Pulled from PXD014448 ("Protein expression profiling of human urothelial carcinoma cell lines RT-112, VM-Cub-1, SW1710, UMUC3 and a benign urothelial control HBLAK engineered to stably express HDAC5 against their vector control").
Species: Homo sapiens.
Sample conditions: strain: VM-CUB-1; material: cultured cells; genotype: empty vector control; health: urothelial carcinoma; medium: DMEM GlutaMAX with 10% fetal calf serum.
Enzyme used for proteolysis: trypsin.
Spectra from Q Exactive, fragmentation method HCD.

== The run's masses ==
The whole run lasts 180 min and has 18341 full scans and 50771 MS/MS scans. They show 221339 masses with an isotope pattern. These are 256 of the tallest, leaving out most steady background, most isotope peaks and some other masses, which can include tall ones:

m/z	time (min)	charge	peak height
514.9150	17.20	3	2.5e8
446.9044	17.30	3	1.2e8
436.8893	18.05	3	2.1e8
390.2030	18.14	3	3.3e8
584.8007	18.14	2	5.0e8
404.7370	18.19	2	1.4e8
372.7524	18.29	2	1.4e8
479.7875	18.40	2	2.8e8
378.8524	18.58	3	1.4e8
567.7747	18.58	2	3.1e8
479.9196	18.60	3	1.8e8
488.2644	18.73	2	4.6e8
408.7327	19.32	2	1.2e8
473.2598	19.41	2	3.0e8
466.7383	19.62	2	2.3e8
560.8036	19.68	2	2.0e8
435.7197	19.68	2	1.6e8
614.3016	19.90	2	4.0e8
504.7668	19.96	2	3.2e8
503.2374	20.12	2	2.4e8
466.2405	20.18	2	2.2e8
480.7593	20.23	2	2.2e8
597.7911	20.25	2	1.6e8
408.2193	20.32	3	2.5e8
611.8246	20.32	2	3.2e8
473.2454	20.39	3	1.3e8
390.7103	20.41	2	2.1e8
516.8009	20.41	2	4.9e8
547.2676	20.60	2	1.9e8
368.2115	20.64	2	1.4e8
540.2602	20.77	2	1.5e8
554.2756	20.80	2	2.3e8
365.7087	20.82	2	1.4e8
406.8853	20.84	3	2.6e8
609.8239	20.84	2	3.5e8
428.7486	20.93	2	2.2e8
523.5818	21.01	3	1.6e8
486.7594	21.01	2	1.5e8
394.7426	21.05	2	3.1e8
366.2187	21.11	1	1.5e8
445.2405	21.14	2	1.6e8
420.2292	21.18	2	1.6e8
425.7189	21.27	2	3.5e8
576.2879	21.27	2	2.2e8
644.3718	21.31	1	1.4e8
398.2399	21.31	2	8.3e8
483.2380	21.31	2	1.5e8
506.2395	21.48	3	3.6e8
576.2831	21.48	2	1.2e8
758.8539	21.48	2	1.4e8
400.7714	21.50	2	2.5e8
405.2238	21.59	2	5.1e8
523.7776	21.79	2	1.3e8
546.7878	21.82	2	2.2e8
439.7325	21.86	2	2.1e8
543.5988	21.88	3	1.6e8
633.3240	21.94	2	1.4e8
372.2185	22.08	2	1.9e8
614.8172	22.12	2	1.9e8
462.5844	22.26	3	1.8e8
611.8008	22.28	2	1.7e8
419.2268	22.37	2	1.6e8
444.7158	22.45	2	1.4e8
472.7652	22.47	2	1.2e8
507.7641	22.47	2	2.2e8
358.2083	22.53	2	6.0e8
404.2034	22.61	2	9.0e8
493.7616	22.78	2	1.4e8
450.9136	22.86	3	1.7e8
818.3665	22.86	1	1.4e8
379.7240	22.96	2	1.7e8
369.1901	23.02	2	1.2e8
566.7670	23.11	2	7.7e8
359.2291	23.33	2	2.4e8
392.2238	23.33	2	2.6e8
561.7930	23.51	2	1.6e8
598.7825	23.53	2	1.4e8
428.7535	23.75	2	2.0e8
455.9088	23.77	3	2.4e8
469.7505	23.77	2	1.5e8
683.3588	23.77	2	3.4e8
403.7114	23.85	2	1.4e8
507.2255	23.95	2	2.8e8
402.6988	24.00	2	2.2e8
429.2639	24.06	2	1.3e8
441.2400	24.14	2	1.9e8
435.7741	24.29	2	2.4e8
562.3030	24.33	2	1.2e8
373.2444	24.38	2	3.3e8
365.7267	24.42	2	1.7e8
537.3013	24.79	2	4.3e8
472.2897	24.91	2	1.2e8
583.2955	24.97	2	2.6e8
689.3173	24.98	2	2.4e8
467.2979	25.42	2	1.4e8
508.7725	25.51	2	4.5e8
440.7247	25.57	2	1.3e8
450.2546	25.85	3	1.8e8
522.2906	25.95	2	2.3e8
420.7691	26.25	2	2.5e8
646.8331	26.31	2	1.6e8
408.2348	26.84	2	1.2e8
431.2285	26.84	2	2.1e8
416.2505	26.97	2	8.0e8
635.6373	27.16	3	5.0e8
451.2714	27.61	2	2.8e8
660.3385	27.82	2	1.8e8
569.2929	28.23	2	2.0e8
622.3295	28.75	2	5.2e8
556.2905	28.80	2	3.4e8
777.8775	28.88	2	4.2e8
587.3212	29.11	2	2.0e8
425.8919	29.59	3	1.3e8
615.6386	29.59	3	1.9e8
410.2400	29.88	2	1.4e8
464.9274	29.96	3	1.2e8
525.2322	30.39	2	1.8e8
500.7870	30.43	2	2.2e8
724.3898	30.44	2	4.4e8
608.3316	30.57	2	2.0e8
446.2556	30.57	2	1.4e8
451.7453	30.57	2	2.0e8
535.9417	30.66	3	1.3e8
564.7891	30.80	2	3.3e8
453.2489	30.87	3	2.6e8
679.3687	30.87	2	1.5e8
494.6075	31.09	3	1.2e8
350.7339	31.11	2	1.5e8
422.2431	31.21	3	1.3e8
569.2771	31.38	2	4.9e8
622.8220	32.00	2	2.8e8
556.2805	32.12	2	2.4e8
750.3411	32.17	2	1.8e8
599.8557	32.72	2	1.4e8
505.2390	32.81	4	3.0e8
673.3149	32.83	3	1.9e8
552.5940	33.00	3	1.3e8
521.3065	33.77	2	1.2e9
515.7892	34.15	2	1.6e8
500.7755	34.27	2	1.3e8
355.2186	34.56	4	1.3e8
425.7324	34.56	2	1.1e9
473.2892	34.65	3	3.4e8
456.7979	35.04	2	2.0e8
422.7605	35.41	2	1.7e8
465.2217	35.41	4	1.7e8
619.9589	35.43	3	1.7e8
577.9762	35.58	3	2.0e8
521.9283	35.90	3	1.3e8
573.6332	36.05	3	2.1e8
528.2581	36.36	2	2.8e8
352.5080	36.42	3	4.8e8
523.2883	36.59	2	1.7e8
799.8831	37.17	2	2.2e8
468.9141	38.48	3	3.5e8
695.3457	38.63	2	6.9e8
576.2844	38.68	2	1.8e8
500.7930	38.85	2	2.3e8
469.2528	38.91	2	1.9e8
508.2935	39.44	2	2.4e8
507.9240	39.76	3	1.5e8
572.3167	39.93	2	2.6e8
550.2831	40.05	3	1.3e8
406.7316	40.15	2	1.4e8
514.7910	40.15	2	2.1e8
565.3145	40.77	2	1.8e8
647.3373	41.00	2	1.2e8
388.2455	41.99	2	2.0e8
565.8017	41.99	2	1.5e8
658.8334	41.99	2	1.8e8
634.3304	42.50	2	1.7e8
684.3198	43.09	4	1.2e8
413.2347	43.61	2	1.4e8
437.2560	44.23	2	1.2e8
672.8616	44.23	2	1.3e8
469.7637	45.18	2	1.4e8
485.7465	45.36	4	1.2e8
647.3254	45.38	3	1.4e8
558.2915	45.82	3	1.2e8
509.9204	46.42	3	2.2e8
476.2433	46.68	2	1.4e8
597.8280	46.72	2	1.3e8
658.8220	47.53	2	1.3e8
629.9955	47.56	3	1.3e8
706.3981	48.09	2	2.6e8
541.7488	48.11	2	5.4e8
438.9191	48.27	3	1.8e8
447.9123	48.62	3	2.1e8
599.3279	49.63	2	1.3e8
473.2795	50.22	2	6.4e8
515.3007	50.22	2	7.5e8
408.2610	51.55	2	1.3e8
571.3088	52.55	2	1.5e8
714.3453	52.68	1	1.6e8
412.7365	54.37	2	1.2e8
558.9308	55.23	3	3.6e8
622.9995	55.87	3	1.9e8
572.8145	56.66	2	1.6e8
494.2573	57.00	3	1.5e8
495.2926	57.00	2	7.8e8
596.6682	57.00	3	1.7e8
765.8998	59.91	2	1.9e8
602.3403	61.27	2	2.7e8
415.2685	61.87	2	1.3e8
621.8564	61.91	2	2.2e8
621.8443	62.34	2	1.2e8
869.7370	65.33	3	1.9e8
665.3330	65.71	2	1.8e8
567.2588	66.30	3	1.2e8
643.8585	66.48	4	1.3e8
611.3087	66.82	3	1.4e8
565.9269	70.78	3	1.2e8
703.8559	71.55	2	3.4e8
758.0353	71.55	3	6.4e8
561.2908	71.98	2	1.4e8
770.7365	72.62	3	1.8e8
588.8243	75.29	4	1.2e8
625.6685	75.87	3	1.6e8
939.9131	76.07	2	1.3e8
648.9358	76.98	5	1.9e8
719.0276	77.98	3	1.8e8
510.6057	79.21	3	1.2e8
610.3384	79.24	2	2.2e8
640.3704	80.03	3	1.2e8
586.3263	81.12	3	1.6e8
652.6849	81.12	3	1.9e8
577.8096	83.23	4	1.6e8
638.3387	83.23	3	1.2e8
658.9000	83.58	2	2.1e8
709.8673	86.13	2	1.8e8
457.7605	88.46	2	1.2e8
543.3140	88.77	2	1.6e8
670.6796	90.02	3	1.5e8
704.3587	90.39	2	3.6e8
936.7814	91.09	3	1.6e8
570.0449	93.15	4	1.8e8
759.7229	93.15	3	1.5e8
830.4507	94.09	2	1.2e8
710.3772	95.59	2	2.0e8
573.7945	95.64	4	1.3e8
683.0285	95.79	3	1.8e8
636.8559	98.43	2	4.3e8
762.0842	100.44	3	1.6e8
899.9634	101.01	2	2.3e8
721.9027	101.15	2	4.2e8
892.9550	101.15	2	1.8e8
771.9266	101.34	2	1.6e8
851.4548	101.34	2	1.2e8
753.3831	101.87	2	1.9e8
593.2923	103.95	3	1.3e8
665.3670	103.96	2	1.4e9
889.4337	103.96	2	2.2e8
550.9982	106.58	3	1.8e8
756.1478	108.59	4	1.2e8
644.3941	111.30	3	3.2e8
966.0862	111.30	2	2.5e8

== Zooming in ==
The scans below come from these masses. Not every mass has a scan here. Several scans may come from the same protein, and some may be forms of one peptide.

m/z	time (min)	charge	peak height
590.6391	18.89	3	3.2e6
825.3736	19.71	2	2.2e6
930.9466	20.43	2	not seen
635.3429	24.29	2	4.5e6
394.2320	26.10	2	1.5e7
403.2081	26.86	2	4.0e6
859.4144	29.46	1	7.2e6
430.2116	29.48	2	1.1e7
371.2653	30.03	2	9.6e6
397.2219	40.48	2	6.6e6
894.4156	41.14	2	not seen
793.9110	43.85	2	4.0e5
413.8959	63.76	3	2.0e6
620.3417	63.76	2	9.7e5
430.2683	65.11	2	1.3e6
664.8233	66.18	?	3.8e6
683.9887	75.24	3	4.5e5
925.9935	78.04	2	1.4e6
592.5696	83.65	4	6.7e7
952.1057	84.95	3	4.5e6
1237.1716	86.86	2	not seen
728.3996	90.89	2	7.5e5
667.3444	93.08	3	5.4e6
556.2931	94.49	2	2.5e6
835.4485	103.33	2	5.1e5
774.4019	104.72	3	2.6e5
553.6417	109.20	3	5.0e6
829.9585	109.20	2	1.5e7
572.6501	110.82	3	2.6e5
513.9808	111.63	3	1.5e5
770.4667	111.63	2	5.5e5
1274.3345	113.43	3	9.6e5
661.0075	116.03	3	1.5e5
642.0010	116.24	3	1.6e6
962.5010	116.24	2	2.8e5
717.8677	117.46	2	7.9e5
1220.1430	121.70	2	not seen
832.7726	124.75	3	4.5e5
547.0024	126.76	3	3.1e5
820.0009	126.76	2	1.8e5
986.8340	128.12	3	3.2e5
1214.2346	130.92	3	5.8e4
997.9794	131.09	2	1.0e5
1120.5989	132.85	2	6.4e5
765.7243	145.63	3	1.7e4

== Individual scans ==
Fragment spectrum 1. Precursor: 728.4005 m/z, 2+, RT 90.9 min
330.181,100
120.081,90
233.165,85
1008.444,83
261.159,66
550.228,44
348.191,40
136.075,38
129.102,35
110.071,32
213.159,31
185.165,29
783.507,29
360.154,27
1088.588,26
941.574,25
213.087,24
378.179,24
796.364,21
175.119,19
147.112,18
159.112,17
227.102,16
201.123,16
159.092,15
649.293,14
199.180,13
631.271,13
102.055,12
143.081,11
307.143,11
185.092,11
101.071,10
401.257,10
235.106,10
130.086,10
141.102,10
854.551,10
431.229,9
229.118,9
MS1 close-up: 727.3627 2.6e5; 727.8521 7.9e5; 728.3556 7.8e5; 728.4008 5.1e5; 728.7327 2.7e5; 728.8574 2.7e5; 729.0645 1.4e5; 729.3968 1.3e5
Assigned peaks:
ion	m/z
y1	175.119
y7	783.507
y8	854.551
y9	941.574
b2	143.081
imm E	102.055
imm W	159.092
Putative peptide: AAEGWSAPILTLAR - 90%
Likely co-fragmented peptide: LFSVPDFVGDAC(cam)K [z=2] - y1 147.112, b2 261.159, y2 307.143, b3 348.191, y3 378.179, y5 550.228, y6 649.293, y7 796.364, y9 1008.444

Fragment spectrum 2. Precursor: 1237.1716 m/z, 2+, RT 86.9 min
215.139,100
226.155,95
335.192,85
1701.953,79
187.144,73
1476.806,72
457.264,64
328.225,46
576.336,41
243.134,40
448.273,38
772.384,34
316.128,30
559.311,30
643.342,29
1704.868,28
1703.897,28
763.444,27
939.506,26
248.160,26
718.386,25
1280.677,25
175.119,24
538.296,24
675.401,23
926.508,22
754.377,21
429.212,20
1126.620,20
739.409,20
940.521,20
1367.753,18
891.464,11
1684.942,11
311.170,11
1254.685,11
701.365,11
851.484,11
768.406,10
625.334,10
Assigned peaks:
ion	m/z
y2	248.160
y3	335.192
y4	448.273
y5	576.336
y6	675.401
y8	939.506
y11	1280.677
y13	1476.806
y15	1701.953
y15++	851.484
b2	215.139
b3	328.225
b4	457.264
b5	643.342
b6	772.384
b12++	718.386
y5-NH3	559.311
y15-NH3	1684.942
b5-H2O	625.334
b6-H2O	754.377
b15-NH3++	891.464
a2	187.144
internal PK	226.155
internal LE	243.134
internal PVN	311.170
internal EW	316.128
internal LEW	429.212
internal PVNQV	538.296
internal PVNQVY	701.365
Putative peptide: TILEWEPKPVNQVYTVQISTK - 99%

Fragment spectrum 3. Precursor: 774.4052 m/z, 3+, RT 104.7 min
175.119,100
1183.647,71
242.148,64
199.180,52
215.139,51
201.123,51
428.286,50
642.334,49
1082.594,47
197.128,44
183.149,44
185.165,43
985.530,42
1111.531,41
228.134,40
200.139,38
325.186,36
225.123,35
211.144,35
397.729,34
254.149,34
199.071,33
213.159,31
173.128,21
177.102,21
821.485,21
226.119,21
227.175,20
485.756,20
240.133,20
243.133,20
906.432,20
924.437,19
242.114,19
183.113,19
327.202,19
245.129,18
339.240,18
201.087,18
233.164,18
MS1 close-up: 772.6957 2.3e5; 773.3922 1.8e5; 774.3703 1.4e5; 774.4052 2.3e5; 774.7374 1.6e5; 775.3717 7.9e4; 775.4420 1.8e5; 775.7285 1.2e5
Assigned peaks:
ion	m/z
y1	175.119
y7	821.485
y10	1082.594
b8	924.437
b8-H2O	906.432
Putative peptide: HQVTLEESLAEGGFSTVFLVR isolated at M+2 - 60%; or anything else - 40%

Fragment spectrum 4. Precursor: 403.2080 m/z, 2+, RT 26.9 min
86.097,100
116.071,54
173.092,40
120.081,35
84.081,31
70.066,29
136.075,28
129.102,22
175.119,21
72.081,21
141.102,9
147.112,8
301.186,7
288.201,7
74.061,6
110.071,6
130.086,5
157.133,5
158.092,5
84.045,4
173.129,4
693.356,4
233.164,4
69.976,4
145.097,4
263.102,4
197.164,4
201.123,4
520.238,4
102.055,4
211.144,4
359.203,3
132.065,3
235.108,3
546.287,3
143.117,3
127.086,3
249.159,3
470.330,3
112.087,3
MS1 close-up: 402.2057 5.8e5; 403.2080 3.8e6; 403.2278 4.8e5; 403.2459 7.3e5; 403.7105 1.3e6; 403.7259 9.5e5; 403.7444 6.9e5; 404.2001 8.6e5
Assigned peaks:
ion	m/z
y1	116.071
y2	173.092
b4	520.238
internal DF-CO	235.108
internal DF	263.102
imm P	70.066
imm E-H2O	84.045
imm K-NH3	84.081
imm L/I	86.097
imm E	102.055
imm F	120.081
Putative peptide: KEDFLGP - 90%

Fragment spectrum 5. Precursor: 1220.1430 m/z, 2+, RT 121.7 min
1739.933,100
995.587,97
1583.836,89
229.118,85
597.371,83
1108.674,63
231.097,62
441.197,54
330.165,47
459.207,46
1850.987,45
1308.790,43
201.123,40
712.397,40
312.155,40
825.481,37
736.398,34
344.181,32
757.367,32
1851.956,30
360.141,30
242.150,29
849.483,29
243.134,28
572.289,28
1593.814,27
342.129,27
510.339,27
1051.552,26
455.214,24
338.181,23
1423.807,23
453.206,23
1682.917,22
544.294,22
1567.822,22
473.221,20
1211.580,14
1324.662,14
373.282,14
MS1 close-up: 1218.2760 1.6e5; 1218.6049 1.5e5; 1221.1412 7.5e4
Assigned peaks:
ion	m/z
y3	373.282
y4	510.339
y5	597.371
y6	712.397
y7	825.481
y9	995.587
y10	1108.674
y12	1308.790
y13	1423.807
y14	1583.836
y15	1682.917
y16	1739.933
b2	229.118
b3	330.165
b4	459.207
b5	572.289
b7	757.367
y17-NH3	1850.987
b3-H2O	312.155
b4-H2O	441.197
a2	201.123
a5	544.294
internal ET	231.097
internal LQ	242.150
internal EL	243.134
internal SHL	338.181
internal ETE-H2O	342.129
internal TEL	344.181
internal ETE	360.141
internal LDSH	453.206
internal ETEL	473.221
Putative peptide: VETELQGVC(cam)DTVLGLLDSHLIK - 99%

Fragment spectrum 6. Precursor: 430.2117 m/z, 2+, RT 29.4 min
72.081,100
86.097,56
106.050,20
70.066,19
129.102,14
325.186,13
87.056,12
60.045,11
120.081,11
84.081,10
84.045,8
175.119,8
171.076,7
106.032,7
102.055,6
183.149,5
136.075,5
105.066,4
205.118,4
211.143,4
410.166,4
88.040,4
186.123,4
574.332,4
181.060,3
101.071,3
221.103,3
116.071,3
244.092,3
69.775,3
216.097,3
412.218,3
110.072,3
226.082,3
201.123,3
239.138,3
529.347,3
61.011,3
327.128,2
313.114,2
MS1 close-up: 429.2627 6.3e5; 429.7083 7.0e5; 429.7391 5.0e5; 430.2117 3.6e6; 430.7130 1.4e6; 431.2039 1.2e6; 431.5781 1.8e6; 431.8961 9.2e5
Assigned peaks:
ion	m/z
y1	106.050
y2	205.118
b2	244.092
y1-H2O	88.040
b2-H2O	226.082
b3-H2O	313.114
b4-H2O	410.166
a1	102.055
a2	216.097
internal PL-CO	183.149
internal PL	211.143
internal PLN	325.186
internal NSPL	412.218
imm S	60.045
imm P	70.066
imm V	72.081
imm E-H2O	84.045
imm L/I	86.097
imm N	87.056
Putative peptide: ENSPLNVS - 90%

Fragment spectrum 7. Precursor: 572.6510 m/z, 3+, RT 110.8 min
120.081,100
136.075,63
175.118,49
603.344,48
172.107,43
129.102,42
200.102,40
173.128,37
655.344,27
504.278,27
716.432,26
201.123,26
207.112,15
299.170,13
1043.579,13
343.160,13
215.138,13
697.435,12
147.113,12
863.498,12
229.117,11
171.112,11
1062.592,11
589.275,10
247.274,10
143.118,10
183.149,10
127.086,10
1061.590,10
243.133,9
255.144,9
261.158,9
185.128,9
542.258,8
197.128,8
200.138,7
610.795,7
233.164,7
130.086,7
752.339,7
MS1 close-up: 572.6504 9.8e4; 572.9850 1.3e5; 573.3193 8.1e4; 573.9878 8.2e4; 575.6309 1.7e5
Assigned peaks:
ion	m/z
y1	175.118
y4	504.278
y5	603.344
y6	716.432
y7	863.498
y9	1061.590
b2	200.102
b3	299.170
b5	542.258
b6	655.344
y9-H2O	1043.579
a2	172.107
internal AV-CO	143.118
internal AV	171.112
internal LS-CO	173.128
internal LS	201.123
internal EL-CO	215.138
internal VE	229.117
internal FL-CO	233.164
internal EL	243.133
internal FL	261.158
internal VEN	343.160
imm F	120.081
y9 iso1	1062.592
Putative peptide: (cam)-AAVENLPTFLVELSR - 70%; or anything else - 30%

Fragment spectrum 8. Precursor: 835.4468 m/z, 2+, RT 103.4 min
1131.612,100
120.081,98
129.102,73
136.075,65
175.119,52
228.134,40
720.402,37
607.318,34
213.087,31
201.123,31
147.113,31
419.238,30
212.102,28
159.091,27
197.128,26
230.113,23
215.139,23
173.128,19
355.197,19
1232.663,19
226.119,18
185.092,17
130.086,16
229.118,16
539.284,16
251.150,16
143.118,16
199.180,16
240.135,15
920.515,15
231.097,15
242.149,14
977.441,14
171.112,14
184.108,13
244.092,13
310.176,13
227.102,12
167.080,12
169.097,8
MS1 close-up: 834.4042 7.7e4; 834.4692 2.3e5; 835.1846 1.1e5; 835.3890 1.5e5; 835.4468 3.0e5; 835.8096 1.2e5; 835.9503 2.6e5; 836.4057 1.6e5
Assigned peaks:
ion	m/z
y1	175.119
y3	419.238
y5	607.318
y6	720.402
y8	920.515
y10	1131.612
y11	1232.663
b3	310.176
b5	539.284
imm F	120.081
Putative peptide: (pyro)-QVVQTPNTVLSTPFR - 99%

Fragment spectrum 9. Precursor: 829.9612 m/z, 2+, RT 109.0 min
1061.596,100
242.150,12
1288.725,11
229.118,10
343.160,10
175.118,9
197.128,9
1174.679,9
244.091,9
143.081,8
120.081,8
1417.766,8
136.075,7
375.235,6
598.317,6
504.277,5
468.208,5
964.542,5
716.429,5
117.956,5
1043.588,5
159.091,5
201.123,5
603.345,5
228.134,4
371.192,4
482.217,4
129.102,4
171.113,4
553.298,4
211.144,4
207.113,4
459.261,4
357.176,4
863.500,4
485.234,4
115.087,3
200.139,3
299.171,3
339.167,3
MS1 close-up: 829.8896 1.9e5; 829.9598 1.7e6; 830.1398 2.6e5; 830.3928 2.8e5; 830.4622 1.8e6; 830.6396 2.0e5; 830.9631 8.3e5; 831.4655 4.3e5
Assigned peaks:
ion	m/z
y1	175.118
y3	375.235
y4	504.277
y5	603.345
y6	716.429
y7	863.500
y8	964.542
y9	1061.596
y10	1174.679
y11	1288.725
y12	1417.766
b2	143.081
b3	242.150
b4	371.192
b5	485.234
b6	598.317
y9-H2O	1043.588
b5-NH3	468.208
a2	115.087
internal AV	171.113
internal NL-CO	200.139
internal LS	201.123
internal LP	211.144
internal NL	228.134
internal VE	229.118
internal EN	244.091
internal ENL-H2O	339.167
internal VEN	343.160
internal ENL	357.176
internal LPTF	459.261
imm F	120.081
Putative peptide: AAVENLPTFLVELSR - 99%

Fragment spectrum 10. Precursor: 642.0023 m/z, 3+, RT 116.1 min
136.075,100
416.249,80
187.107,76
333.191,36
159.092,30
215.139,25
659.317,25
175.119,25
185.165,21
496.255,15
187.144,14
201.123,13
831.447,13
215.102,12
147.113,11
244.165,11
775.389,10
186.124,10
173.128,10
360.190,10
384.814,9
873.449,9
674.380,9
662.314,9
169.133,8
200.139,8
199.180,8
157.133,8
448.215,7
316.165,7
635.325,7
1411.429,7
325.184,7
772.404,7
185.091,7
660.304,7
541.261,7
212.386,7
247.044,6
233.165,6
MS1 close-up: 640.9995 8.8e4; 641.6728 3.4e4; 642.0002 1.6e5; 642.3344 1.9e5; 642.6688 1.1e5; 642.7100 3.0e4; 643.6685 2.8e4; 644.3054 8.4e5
Assigned peaks:
ion	m/z
y1	147.113
y2	333.191
y3	496.255
y4	659.317
y5	772.404
y6	873.449
b2	215.102
b6	662.314
y2-NH3	316.165
a2	187.107
internal GK	186.124
internal TL-CO	187.144
internal TL	215.139
internal FGKD	448.215
internal YTLY	541.261
imm Y	136.075
imm W	159.092
Putative peptide: DVFGKDLIYTLYYWK - 99%

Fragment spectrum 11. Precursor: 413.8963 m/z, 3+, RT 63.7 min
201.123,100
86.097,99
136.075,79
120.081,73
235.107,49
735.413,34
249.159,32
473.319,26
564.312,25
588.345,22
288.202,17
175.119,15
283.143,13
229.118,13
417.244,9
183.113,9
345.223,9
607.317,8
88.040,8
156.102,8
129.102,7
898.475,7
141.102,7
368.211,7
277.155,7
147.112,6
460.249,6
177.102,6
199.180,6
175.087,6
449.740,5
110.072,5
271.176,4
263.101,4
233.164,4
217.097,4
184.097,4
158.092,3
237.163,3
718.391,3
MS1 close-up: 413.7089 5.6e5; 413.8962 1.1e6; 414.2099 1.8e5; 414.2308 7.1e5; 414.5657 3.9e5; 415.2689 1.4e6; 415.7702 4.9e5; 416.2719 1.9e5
Assigned peaks:
ion	m/z
y1	147.112
y4	473.319
y4++	237.163
y5	588.345
y6	735.413
y6++	368.211
y7	898.475
y7++	449.740
b2	229.118
y1-H2O	129.102
y6-NH3	718.391
a1	88.040
a2	201.123
internal FD-CO	235.107
internal LY-CO	249.159
internal FD	263.101
internal LY	277.155
imm L/I	86.097
imm F	120.081
imm Y	136.075
Putative peptide: DLLYFDGLRK - 99%

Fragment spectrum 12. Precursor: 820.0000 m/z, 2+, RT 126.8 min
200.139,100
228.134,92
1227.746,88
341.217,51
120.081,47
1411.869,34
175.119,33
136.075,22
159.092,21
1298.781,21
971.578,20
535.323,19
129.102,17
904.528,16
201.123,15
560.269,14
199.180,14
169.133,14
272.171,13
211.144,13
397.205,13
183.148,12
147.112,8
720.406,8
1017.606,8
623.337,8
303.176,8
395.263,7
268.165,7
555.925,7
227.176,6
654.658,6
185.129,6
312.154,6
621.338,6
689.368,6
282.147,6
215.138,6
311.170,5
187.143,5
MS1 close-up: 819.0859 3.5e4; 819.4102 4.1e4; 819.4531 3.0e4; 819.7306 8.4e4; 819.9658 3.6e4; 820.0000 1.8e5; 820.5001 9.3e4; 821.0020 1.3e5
Assigned peaks:
ion	m/z
y1	147.112
y10	1227.746
y11	1298.781
y12	1411.869
b2	228.134
b3	341.217
y1-H2O	129.102
a2	200.139
internal LA	185.129
internal LL-CO	199.180
internal LL	227.176
Putative peptide: QVLALQTQRVLLEK - 90%

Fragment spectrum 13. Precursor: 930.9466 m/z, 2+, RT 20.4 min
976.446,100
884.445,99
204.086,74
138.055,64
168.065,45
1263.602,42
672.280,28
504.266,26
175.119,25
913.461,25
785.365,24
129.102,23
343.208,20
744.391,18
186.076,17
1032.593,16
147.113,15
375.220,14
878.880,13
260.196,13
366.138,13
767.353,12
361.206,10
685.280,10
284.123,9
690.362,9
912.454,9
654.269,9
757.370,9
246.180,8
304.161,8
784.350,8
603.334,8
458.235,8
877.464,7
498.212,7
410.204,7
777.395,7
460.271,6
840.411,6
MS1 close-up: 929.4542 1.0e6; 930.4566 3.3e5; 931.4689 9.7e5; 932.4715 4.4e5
Assigned peaks: no ion series assigned
Putative peptide: not identified

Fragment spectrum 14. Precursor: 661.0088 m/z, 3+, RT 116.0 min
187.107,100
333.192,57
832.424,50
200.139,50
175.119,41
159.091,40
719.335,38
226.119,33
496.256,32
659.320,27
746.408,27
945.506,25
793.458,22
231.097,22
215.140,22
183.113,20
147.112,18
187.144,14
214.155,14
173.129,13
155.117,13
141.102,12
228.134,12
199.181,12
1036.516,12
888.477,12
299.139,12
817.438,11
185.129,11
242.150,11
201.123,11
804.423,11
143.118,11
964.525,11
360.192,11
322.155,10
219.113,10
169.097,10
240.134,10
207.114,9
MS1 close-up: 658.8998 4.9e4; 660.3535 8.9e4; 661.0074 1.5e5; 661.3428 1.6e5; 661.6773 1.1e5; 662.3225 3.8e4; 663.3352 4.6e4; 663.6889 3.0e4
Compared with scan 10, this peptide measures about 57.02 Da heavier. The peaks in common include that scan's y1, y2, y3 and y4. Moved by the same mass: that scan's b6 to 719.335.
Assigned peaks:
ion	m/z
y1	147.112
y2	333.192
y3	496.256
y4	659.320
y7	1036.516
b6	719.335
b7	832.424
b8	945.506
a7	804.423
imm W	159.091
Putative peptide: (cam)-DVFGKDLIYTLYYWK - 70%; or anything else - 30%

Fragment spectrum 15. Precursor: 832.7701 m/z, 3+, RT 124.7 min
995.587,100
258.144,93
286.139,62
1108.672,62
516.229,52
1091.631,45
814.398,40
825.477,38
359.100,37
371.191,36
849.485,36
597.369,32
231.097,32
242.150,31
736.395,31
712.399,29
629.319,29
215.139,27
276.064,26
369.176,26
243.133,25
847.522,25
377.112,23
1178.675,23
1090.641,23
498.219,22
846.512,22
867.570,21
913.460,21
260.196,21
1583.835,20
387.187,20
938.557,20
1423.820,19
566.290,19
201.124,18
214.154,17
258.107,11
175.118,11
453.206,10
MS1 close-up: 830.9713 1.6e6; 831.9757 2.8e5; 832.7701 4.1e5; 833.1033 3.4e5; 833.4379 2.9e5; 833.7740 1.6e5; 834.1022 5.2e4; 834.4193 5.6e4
Compared with scan 5, this peptide measures about 57.02 Da heavier. Recurring here: that scan's y5, y6, y7, y9, y10, y13 and y14. Moved by the same mass: that scan's b2 to 286.139, b3 to 387.187, b4 to 516.229, b5 to 629.319, b7 to 814.398.
Assigned peaks:
ion	m/z
y2	260.196
y5	597.369
y6	712.399
y7	825.477
y8	938.557
y9	995.587
y10	1108.672
y13	1423.820
y14	1583.835
b2	286.139
b3	387.187
b4	516.229
b5	629.319
b7	814.398
b8	913.460
y10-NH3	1091.631
b3-H2O	369.176
b4-H2O	498.219
a2	258.144
internal TV	201.124
internal LQ-CO	214.154
internal EL-CO	215.139
internal ET	231.097
internal LQ	242.150
internal EL	243.133
internal C(cam)D	276.064
internal C(cam)DT-H2O	359.100
internal ELQ	371.191
internal C(cam)DT	377.112
internal LDSH	453.206
Putative peptide: (cam)-VETELQGVC(cam)DTVLGLLDSHLIK - 75%; or anything else - 25%

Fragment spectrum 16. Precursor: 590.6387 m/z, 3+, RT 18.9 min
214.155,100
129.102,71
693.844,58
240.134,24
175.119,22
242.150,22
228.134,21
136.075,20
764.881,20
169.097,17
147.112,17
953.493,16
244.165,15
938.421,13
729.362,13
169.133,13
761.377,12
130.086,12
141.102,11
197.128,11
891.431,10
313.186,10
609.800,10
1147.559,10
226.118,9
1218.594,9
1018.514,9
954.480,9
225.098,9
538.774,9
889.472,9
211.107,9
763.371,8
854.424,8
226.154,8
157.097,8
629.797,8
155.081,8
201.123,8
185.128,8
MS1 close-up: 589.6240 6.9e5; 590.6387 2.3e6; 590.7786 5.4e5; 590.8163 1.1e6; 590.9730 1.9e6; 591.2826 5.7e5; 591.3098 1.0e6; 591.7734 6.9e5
Assigned peaks:
ion	m/z
y1	147.112
y6	761.377
y7	889.472
y8	1018.514
y9	1147.559
y10	1218.594
y10++	609.800
y12++	693.844
y13++	729.362
y14++	764.881
b2	242.150
b3	313.186
y1-H2O	129.102
y1-NH3	130.086
a2	214.155
internal AP-CO	141.102
internal AP	169.097
internal LA	185.128
internal AAP	240.134
Putative peptide: (cam)-ALAAPAAEEKEEAREK - 65%; or anything else - 35%

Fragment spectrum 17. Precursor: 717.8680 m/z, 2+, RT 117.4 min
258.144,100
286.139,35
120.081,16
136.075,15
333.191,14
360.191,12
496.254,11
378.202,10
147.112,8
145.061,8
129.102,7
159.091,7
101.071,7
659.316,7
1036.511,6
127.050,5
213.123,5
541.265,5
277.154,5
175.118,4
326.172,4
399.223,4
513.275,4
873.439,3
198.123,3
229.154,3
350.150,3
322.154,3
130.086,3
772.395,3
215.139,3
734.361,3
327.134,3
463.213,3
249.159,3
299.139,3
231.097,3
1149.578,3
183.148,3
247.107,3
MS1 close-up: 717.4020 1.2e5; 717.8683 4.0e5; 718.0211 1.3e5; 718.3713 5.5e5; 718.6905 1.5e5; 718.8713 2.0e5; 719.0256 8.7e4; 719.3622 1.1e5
Against scan 10, this peptide measures about 489.26 Da lighter. Shared peaks include that scan's y1, y2, y3, y4 and y5.
Assigned peaks:
ion	m/z
y1	147.112
y2	333.191
y3	496.254
y4	659.316
y5	772.395
y7	1036.511
b2	286.139
b3	399.223
y1-H2O	129.102
y1-NH3	130.086
a1	145.061
a2	258.144
internal TL	215.139
internal IY-CO	249.159
internal IY	277.154
internal YY-CO	299.139
internal YW-CO	322.154
internal YY	327.134
internal YW	350.150
internal IYT-H2O	360.191
internal IYT	378.202
internal YTLY	541.265
imm Y	136.075
imm W	159.091
Putative peptide: (cam)-DLIYTLYYWK - 70%; or anything else - 30%

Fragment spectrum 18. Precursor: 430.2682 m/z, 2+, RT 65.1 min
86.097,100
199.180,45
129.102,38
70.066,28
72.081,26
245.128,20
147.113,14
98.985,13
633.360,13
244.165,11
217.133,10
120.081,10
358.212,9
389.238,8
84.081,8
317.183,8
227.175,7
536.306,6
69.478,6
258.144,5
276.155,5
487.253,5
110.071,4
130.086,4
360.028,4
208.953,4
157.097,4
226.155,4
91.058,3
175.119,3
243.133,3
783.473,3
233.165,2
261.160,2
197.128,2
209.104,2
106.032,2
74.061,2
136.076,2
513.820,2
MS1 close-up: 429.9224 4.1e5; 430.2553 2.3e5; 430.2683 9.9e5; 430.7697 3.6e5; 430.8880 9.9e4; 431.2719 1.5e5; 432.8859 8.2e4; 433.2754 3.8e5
Assigned peaks:
ion	m/z
y1	147.113
y2	276.155
y3	389.238
y4	536.306
y5	633.360
y5++	317.183
b2	227.175
y1-H2O	129.102
y1-NH3	130.086
y2-H2O	258.144
a2	199.180
internal PF-CO	217.133
internal FL-CO	233.165
internal LE	243.133
internal PF	245.128
internal FL	261.160
internal IPF	358.212
internal PFLE	487.253
imm P	70.066
imm K-NH3	84.081
imm L/I	86.097
imm F	120.081
Putative peptide: LIPFLEK - 99%

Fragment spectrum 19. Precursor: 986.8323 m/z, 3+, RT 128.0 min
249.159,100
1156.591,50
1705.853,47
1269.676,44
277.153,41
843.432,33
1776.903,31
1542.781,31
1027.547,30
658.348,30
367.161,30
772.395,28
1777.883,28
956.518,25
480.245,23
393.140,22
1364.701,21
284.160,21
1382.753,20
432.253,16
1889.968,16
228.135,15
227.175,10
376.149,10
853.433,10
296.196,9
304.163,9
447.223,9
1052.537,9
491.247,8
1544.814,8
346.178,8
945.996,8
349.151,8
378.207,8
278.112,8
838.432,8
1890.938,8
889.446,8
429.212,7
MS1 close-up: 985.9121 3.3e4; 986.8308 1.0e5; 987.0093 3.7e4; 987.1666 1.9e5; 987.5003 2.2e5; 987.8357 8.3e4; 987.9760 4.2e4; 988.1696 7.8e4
Assigned peaks:
ion	m/z
y2	304.163
y3	432.253
y5	658.348
y6	772.395
y7	843.432
y8	956.518
y9	1027.547
y10	1156.591
y11	1269.676
y12	1382.753
y13	1542.781
y14	1705.853
y14++	853.433
y15	1776.903
y16	1889.968
y18++	1052.537
b2	277.153
b3	378.207
b4-H2O	447.223
a2	249.159
internal II	227.175
internal LN	228.135
internal NY	278.112
internal NYD	393.140
internal YDVL	491.247
Putative peptide: YLTSLNYDVLAYC(cam)IIEALANPEKER - 99%

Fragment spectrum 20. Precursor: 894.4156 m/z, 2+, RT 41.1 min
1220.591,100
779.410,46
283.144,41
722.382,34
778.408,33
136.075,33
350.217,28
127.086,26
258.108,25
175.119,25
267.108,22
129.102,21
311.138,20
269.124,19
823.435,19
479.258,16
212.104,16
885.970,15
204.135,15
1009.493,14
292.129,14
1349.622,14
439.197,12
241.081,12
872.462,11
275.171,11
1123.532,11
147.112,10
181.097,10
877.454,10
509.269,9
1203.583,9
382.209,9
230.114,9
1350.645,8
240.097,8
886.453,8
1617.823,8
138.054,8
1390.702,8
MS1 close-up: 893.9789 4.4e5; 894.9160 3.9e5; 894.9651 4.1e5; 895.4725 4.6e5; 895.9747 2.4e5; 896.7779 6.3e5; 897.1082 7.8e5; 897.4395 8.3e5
Assigned peaks:
ion	m/z
y1	175.119
y6	722.382
y7	823.435
y9	1009.493
y10	1123.532
y11	1220.591
y12	1349.622
b2	311.138
b3	439.197
a2	283.144
internal PN	212.104
internal QE-CO	230.114
internal QE-H2O	240.097
internal QE	258.108
internal PNG	269.124
internal YQ	292.129
imm Y	136.075
Putative peptide: FYQEPNGETPSSLYR - 99%

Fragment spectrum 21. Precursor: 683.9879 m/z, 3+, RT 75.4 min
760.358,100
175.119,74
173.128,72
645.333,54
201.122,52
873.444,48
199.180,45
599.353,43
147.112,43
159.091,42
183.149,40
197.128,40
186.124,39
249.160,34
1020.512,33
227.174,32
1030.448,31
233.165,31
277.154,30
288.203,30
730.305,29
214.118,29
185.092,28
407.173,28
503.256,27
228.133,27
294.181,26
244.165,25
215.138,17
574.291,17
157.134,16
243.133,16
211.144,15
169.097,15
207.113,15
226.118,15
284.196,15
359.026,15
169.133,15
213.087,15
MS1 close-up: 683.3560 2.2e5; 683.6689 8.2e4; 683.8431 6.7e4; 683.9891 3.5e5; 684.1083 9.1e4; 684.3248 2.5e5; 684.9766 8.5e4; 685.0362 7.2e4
Assigned peaks:
ion	m/z
y1	175.119
y4	503.256
y5	574.291
y6	645.333
y7	760.358
y8	873.444
y9	1020.512
b6	730.305
b9	1030.448
Putative peptide: PPYDEQTQAFIDAAQEAR - 90%

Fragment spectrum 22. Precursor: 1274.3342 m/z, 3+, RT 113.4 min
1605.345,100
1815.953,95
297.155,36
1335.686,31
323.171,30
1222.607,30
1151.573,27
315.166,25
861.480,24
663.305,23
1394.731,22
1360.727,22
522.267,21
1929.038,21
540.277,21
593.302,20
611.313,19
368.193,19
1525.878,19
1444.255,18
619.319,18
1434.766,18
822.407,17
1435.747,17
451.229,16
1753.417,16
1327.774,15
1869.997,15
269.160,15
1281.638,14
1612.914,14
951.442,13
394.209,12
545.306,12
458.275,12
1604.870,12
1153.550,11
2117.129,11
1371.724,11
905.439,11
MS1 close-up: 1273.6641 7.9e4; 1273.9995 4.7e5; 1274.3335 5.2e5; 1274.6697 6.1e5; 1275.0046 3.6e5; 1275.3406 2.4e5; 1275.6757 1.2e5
Assigned peaks:
ion	m/z
y4	458.275
y5	545.306
y7	822.407
y8	951.442
y10	1151.573
y11	1222.607
y12	1335.686
y13	1434.766
y15	1604.870
y17	1815.953
y18	1929.038
y26++	1444.255
y29++	1605.345
y33++	1753.417
b4	315.166
b7	540.277
b8	611.313
y26-NH3++	1435.747
b4-H2O	297.155
b5-H2O	394.209
b7-H2O	522.267
b8-H2O	593.302
internal PPQ	323.171
internal PQPQ	451.229
internal PPQPQD	663.305
Putative peptide: ATAAPAGAPPQPQDLEFTKLPNGLVIASLENYSPVSR isolated at M+1 - 90%

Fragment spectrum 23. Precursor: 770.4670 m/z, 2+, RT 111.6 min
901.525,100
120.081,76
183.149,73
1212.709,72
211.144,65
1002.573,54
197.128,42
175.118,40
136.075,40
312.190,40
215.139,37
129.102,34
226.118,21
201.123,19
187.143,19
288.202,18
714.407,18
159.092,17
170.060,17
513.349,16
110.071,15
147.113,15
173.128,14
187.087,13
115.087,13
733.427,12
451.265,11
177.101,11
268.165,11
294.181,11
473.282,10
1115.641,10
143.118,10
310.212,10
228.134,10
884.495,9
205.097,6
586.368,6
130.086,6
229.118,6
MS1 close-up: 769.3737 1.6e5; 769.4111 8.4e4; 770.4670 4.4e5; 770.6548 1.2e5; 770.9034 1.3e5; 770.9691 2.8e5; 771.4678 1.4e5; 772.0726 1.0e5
Assigned peaks:
ion	m/z
y1	175.118
y2	288.202
y4	473.282
y5	586.368
y6	733.427
y8	901.525
y8++	451.265
y9	1002.573
y11	1212.709
b2	215.139
y8-NH3	884.495
b2-H2O	197.128
b3-H2O	310.212
a2	187.143
internal IP-CO	183.149
internal IP	211.144
internal TIP-H2O	294.181
internal TIP	312.190
imm F	120.081
Putative peptide: ITIPITPAFLGQLR - 99%

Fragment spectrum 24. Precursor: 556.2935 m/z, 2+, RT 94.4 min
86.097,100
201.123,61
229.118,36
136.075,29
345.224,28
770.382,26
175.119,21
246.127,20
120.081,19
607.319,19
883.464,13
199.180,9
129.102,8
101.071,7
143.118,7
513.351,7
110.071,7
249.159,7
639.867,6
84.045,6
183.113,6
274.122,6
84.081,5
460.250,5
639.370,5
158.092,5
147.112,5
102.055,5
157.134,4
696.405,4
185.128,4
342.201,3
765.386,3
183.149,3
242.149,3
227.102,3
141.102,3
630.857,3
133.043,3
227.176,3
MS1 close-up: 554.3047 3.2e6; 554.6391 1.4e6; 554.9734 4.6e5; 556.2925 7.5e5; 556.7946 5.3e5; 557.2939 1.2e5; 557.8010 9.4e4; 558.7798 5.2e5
Compared with scan 11, this peptide measures about 128.09 Da lighter. Shared peaks include scan 11's b2. Shifted by that mass: that scan's y4 to 345.224 (y3 here), y5 to 460.250 (y4 here), y6 to 607.319 (y5 here), y7 to 770.382 (y6 here).
Assigned peaks:
ion	m/z
y1	175.119
y3	345.224
y4	460.250
y5	607.319
y6	770.382
y7	883.464
b2	229.118
b3	342.201
y1-NH3	158.092
a2	201.123
internal LL-CO	199.180
internal LL	227.176
imm L/I	86.097
imm F	120.081
imm Y	136.075
Putative peptide: DLLYFDGLR - 99%

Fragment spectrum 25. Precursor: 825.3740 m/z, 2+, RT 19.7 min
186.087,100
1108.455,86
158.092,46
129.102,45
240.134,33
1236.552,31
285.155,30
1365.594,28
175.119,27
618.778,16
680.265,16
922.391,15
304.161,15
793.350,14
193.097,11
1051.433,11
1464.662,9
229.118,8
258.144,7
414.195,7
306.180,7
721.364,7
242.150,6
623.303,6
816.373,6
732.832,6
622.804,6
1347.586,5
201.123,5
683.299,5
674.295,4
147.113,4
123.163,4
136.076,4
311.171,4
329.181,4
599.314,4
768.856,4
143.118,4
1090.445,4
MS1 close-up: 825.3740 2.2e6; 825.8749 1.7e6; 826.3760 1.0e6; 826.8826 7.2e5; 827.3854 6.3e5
Assigned peaks:
ion	m/z
y1	175.119
y2	304.161
y5	680.265
y6	793.350
y7	922.391
y8	1051.433
y9	1108.455
y10	1236.552
y10++	618.778
y11	1365.594
y11++	683.299
y12	1464.662
y12++	732.832
b2	186.087
b3	285.155
b4	414.195
b6	599.314
y9-H2O	1090.445
y11-H2O	1347.586
y11-H2O++	674.295
a2	158.092
p-H2O++	816.373
internal LS	201.123
internal VE	229.118
internal EK-H2O	240.134
internal EK	258.144
Putative peptide: (cam)-GAVEKGEELSC(cam)EER - 75%; or anything else - 25%

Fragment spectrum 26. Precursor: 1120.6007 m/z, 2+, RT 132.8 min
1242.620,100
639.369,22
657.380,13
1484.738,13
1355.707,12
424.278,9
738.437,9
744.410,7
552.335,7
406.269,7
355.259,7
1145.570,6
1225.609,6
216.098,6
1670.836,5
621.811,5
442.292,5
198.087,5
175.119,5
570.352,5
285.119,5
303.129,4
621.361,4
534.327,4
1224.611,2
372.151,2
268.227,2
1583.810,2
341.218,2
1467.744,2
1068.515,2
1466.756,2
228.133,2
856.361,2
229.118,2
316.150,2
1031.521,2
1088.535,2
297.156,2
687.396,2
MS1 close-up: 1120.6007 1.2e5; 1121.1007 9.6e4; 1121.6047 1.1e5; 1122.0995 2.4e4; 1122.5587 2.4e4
Assigned peaks: no ion series assigned
Putative peptide: no reliable match

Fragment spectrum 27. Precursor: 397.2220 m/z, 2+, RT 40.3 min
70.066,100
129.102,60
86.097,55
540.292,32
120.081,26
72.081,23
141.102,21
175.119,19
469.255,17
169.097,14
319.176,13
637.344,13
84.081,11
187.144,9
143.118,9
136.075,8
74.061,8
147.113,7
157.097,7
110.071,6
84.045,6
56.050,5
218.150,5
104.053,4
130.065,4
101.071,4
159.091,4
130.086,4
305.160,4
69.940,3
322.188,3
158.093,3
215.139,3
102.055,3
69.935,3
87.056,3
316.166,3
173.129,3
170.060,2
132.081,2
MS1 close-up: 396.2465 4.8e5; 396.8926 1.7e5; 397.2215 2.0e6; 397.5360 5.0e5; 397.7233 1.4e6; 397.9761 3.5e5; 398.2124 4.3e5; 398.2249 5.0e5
Assigned peaks:
ion	m/z
y1	175.119
y2	322.188
y3	469.255
y4	540.292
y5	637.344
y5++	319.176
b2	157.097
y1-NH3	158.093
y2-NH3	305.160
a2	129.102
internal PA-CO	141.102
internal PA	169.097
internal PAF	316.166
imm P	70.066
imm V	72.081
imm F	120.081
Putative peptide: GVPAFFR - 99%

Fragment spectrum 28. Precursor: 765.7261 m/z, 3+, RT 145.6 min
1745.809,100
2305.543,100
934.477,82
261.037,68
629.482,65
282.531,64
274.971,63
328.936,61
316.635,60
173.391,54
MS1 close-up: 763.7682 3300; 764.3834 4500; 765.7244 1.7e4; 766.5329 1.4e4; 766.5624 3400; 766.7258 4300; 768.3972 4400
Assigned peaks: no ion series assigned
Putative peptide: no reliable match

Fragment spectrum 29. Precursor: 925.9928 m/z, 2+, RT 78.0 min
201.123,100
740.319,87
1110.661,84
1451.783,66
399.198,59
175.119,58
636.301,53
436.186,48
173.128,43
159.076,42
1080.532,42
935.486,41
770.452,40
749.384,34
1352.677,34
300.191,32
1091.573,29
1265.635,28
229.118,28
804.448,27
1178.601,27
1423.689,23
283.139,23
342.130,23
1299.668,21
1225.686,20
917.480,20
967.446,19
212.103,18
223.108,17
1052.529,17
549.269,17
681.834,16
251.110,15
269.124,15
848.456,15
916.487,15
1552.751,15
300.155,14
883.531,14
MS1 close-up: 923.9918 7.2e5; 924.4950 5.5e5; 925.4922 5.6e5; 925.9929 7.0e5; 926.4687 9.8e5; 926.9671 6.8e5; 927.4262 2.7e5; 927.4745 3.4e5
Assigned peaks:
ion	m/z
y1	175.119
y7	770.452
y8	883.531
y10	1110.661
y11	1225.686
y13	1451.783
y14++	804.448
p-NH3++	917.480
internal PNA	283.139
internal PED	342.130
Putative peptide: (carb)-AERPEDLNLPNAVITR - 85%; or anything else - 15%

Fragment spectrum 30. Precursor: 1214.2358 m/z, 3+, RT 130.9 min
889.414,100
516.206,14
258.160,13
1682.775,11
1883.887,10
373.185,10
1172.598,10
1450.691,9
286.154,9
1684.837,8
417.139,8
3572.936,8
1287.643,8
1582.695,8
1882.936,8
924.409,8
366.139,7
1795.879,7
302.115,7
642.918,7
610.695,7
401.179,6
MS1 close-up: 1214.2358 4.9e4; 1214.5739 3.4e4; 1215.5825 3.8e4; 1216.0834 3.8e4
Assigned peaks:
ion	m/z
y7	889.414
y10	1172.598
y11	1287.643
y12	1450.691
y14	1682.775
y15	1795.879
b2	286.154
b3	401.179
b4	516.206
b8-NH3	924.409
a2	258.160
a3	373.185
internal WD	302.115
internal WDD	417.139
Putative peptide: VWDDISPQFYATFWSLTMYDLAVPHTSYER isolated at M+2 - 85%; or anything else - 15%

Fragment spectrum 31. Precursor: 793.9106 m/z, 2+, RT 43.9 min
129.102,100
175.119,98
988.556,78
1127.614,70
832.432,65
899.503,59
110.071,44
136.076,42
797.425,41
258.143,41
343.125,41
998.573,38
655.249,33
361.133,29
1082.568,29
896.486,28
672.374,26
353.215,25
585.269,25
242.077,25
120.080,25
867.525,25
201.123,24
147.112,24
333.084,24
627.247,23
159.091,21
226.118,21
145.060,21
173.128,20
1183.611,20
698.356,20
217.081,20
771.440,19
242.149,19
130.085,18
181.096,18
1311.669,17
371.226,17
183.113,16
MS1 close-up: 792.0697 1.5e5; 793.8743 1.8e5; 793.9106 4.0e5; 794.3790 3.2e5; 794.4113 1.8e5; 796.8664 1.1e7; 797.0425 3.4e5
Assigned peaks:
ion	m/z
y1	175.119
y6	672.374
y7	771.440
y8	899.503
y9	998.573
y10	1127.614
b2	145.060
b4	361.133
b3-H2O	242.077
b4-H2O	343.125
Putative peptide: SGDTVEVQVNGNLVR - 99%
Likely co-fragmented peptide: DC(cam)GATWVVLGHSER [z=2] - b3 333.084, y5 585.269, y6 698.356, y7 797.425, y8 896.486, y9 1082.568, y10 1183.611, y12 1311.669

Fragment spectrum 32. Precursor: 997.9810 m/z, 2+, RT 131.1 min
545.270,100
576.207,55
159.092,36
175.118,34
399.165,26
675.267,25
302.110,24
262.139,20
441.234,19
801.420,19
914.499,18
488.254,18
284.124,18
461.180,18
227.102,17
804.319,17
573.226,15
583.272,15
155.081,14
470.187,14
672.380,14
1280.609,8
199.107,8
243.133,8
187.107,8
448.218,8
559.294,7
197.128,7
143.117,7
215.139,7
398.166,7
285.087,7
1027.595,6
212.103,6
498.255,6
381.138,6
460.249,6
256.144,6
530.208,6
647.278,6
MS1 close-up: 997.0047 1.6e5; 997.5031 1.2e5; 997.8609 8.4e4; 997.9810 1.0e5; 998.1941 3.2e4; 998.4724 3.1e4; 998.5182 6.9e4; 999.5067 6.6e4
Assigned peaks:
ion	m/z
y2	262.139
y3	448.218
y4	545.270
b3	461.180
b4	576.207
b6	804.319
internal EL-CO	215.139
internal EL	243.133
internal WD	302.110
internal PWD	399.165
imm W	159.092
Putative peptide: (pyro)-QYWDVELGVTYIPWDK - 90%

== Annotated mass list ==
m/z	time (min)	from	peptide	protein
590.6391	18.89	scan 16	(cam)-ALAAPAAEEKEEAREK (uncertain)	SLC7A5, if the peptide is right
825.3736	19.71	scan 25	(cam)-GAVEKGEELSC(cam)EER (uncertain)	SFN, if the peptide is right
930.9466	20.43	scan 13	no label	-
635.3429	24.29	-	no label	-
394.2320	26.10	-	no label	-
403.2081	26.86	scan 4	KEDFLGP	PKP3
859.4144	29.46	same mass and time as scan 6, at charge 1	ENSPLNVS	F3
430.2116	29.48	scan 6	ENSPLNVS	F3
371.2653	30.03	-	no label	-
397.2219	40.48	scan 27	GVPAFFR	XRN2
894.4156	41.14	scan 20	FYQEPNGETPSSLYR	THOC2
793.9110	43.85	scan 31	SGDTVEVQVNGNLVR	SLC30A1
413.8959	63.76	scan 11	DLLYFDGLRK	PKP3
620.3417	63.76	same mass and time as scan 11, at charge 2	DLLYFDGLRK	PKP3
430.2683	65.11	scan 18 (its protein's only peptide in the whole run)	LIPFLEK	CTDSPL2 (rests on one peptide)
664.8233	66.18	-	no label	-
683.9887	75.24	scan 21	PPYDEQTQAFIDAAQEAR	PRKCSH
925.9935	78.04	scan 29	(carb)-AERPEDLNLPNAVITR	POLE3
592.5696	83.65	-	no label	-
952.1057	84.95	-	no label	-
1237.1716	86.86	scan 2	TILEWEPKPVNQVYTVQISTK	F3
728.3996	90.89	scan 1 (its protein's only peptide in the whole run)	AAEGWSAPILTLAR	RUFY1 (rests on one peptide)
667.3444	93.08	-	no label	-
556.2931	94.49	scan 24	DLLYFDGLR	PKP3
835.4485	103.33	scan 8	(pyro)-QVVQTPNTVLSTPFR	CDC5L
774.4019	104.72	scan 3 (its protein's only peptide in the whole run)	HQVTLEESLAEGGFSTVFLVR isolated at M+2 (uncertain)	BMP2K, if the peptide is right (rests on one peptide)
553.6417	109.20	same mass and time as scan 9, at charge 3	AAVENLPTFLVELSR	KPNB1
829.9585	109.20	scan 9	AAVENLPTFLVELSR	KPNB1
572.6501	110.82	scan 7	(cam)-AAVENLPTFLVELSR (uncertain)	KPNB1, if the peptide is right
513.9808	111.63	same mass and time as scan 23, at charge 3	ITIPITPAFLGQLR	SAMD9
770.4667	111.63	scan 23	ITIPITPAFLGQLR	SAMD9
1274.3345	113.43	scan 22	ATAAPAGAPPQPQDLEFTKLPNGLVIASLENYSPVSR isolated at M+1	UQCRC2
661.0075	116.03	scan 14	(cam)-DVFGKDLIYTLYYWK (uncertain)	F3, if the peptide is right
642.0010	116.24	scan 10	DVFGKDLIYTLYYWK	F3
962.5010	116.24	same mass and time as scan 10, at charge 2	DVFGKDLIYTLYYWK	F3
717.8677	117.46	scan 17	(cam)-DLIYTLYYWK (uncertain)	F3, if the peptide is right
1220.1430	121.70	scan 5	VETELQGVC(cam)DTVLGLLDSHLIK	SFN
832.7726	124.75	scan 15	(cam)-VETELQGVC(cam)DTVLGLLDSHLIK (uncertain)	SFN, if the peptide is right
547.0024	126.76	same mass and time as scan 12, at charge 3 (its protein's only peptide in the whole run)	QVLALQTQRVLLEK	LMBR1L (rests on one peptide)
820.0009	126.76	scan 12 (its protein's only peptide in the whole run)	QVLALQTQRVLLEK	LMBR1L (rests on one peptide)
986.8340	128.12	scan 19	YLTSLNYDVLAYC(cam)IIEALANPEKER	THOC2
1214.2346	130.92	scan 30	VWDDISPQFYATFWSLTMYDLAVPHTSYER isolated at M+2	THOC2
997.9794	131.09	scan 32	(pyro)-QYWDVELGVTYIPWDK	SCAF4
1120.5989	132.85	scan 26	no label	-
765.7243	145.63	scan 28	no label	-

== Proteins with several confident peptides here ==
- Scans 2, 6 and 10: 3 peptides of Tissue factor (F3, P13726). These scans cover residues 53-73, 177-191 and 288-295 of its 295 residues. Scans 14 and 17 may belong here too.
- Scans 4, 11 and 24: 3 peptides of Plakophilin-3 (PKP3, Q9Y446). These scans cover residues 738-747 and 791-797 of its 797 residues.
- Scans 19, 20 and 30: 3 peptides of THO complex subunit 2 (THOC2, Q8NI27). These scans cover residues 254-268, 603-627 and 872-901 of its 1593 residues.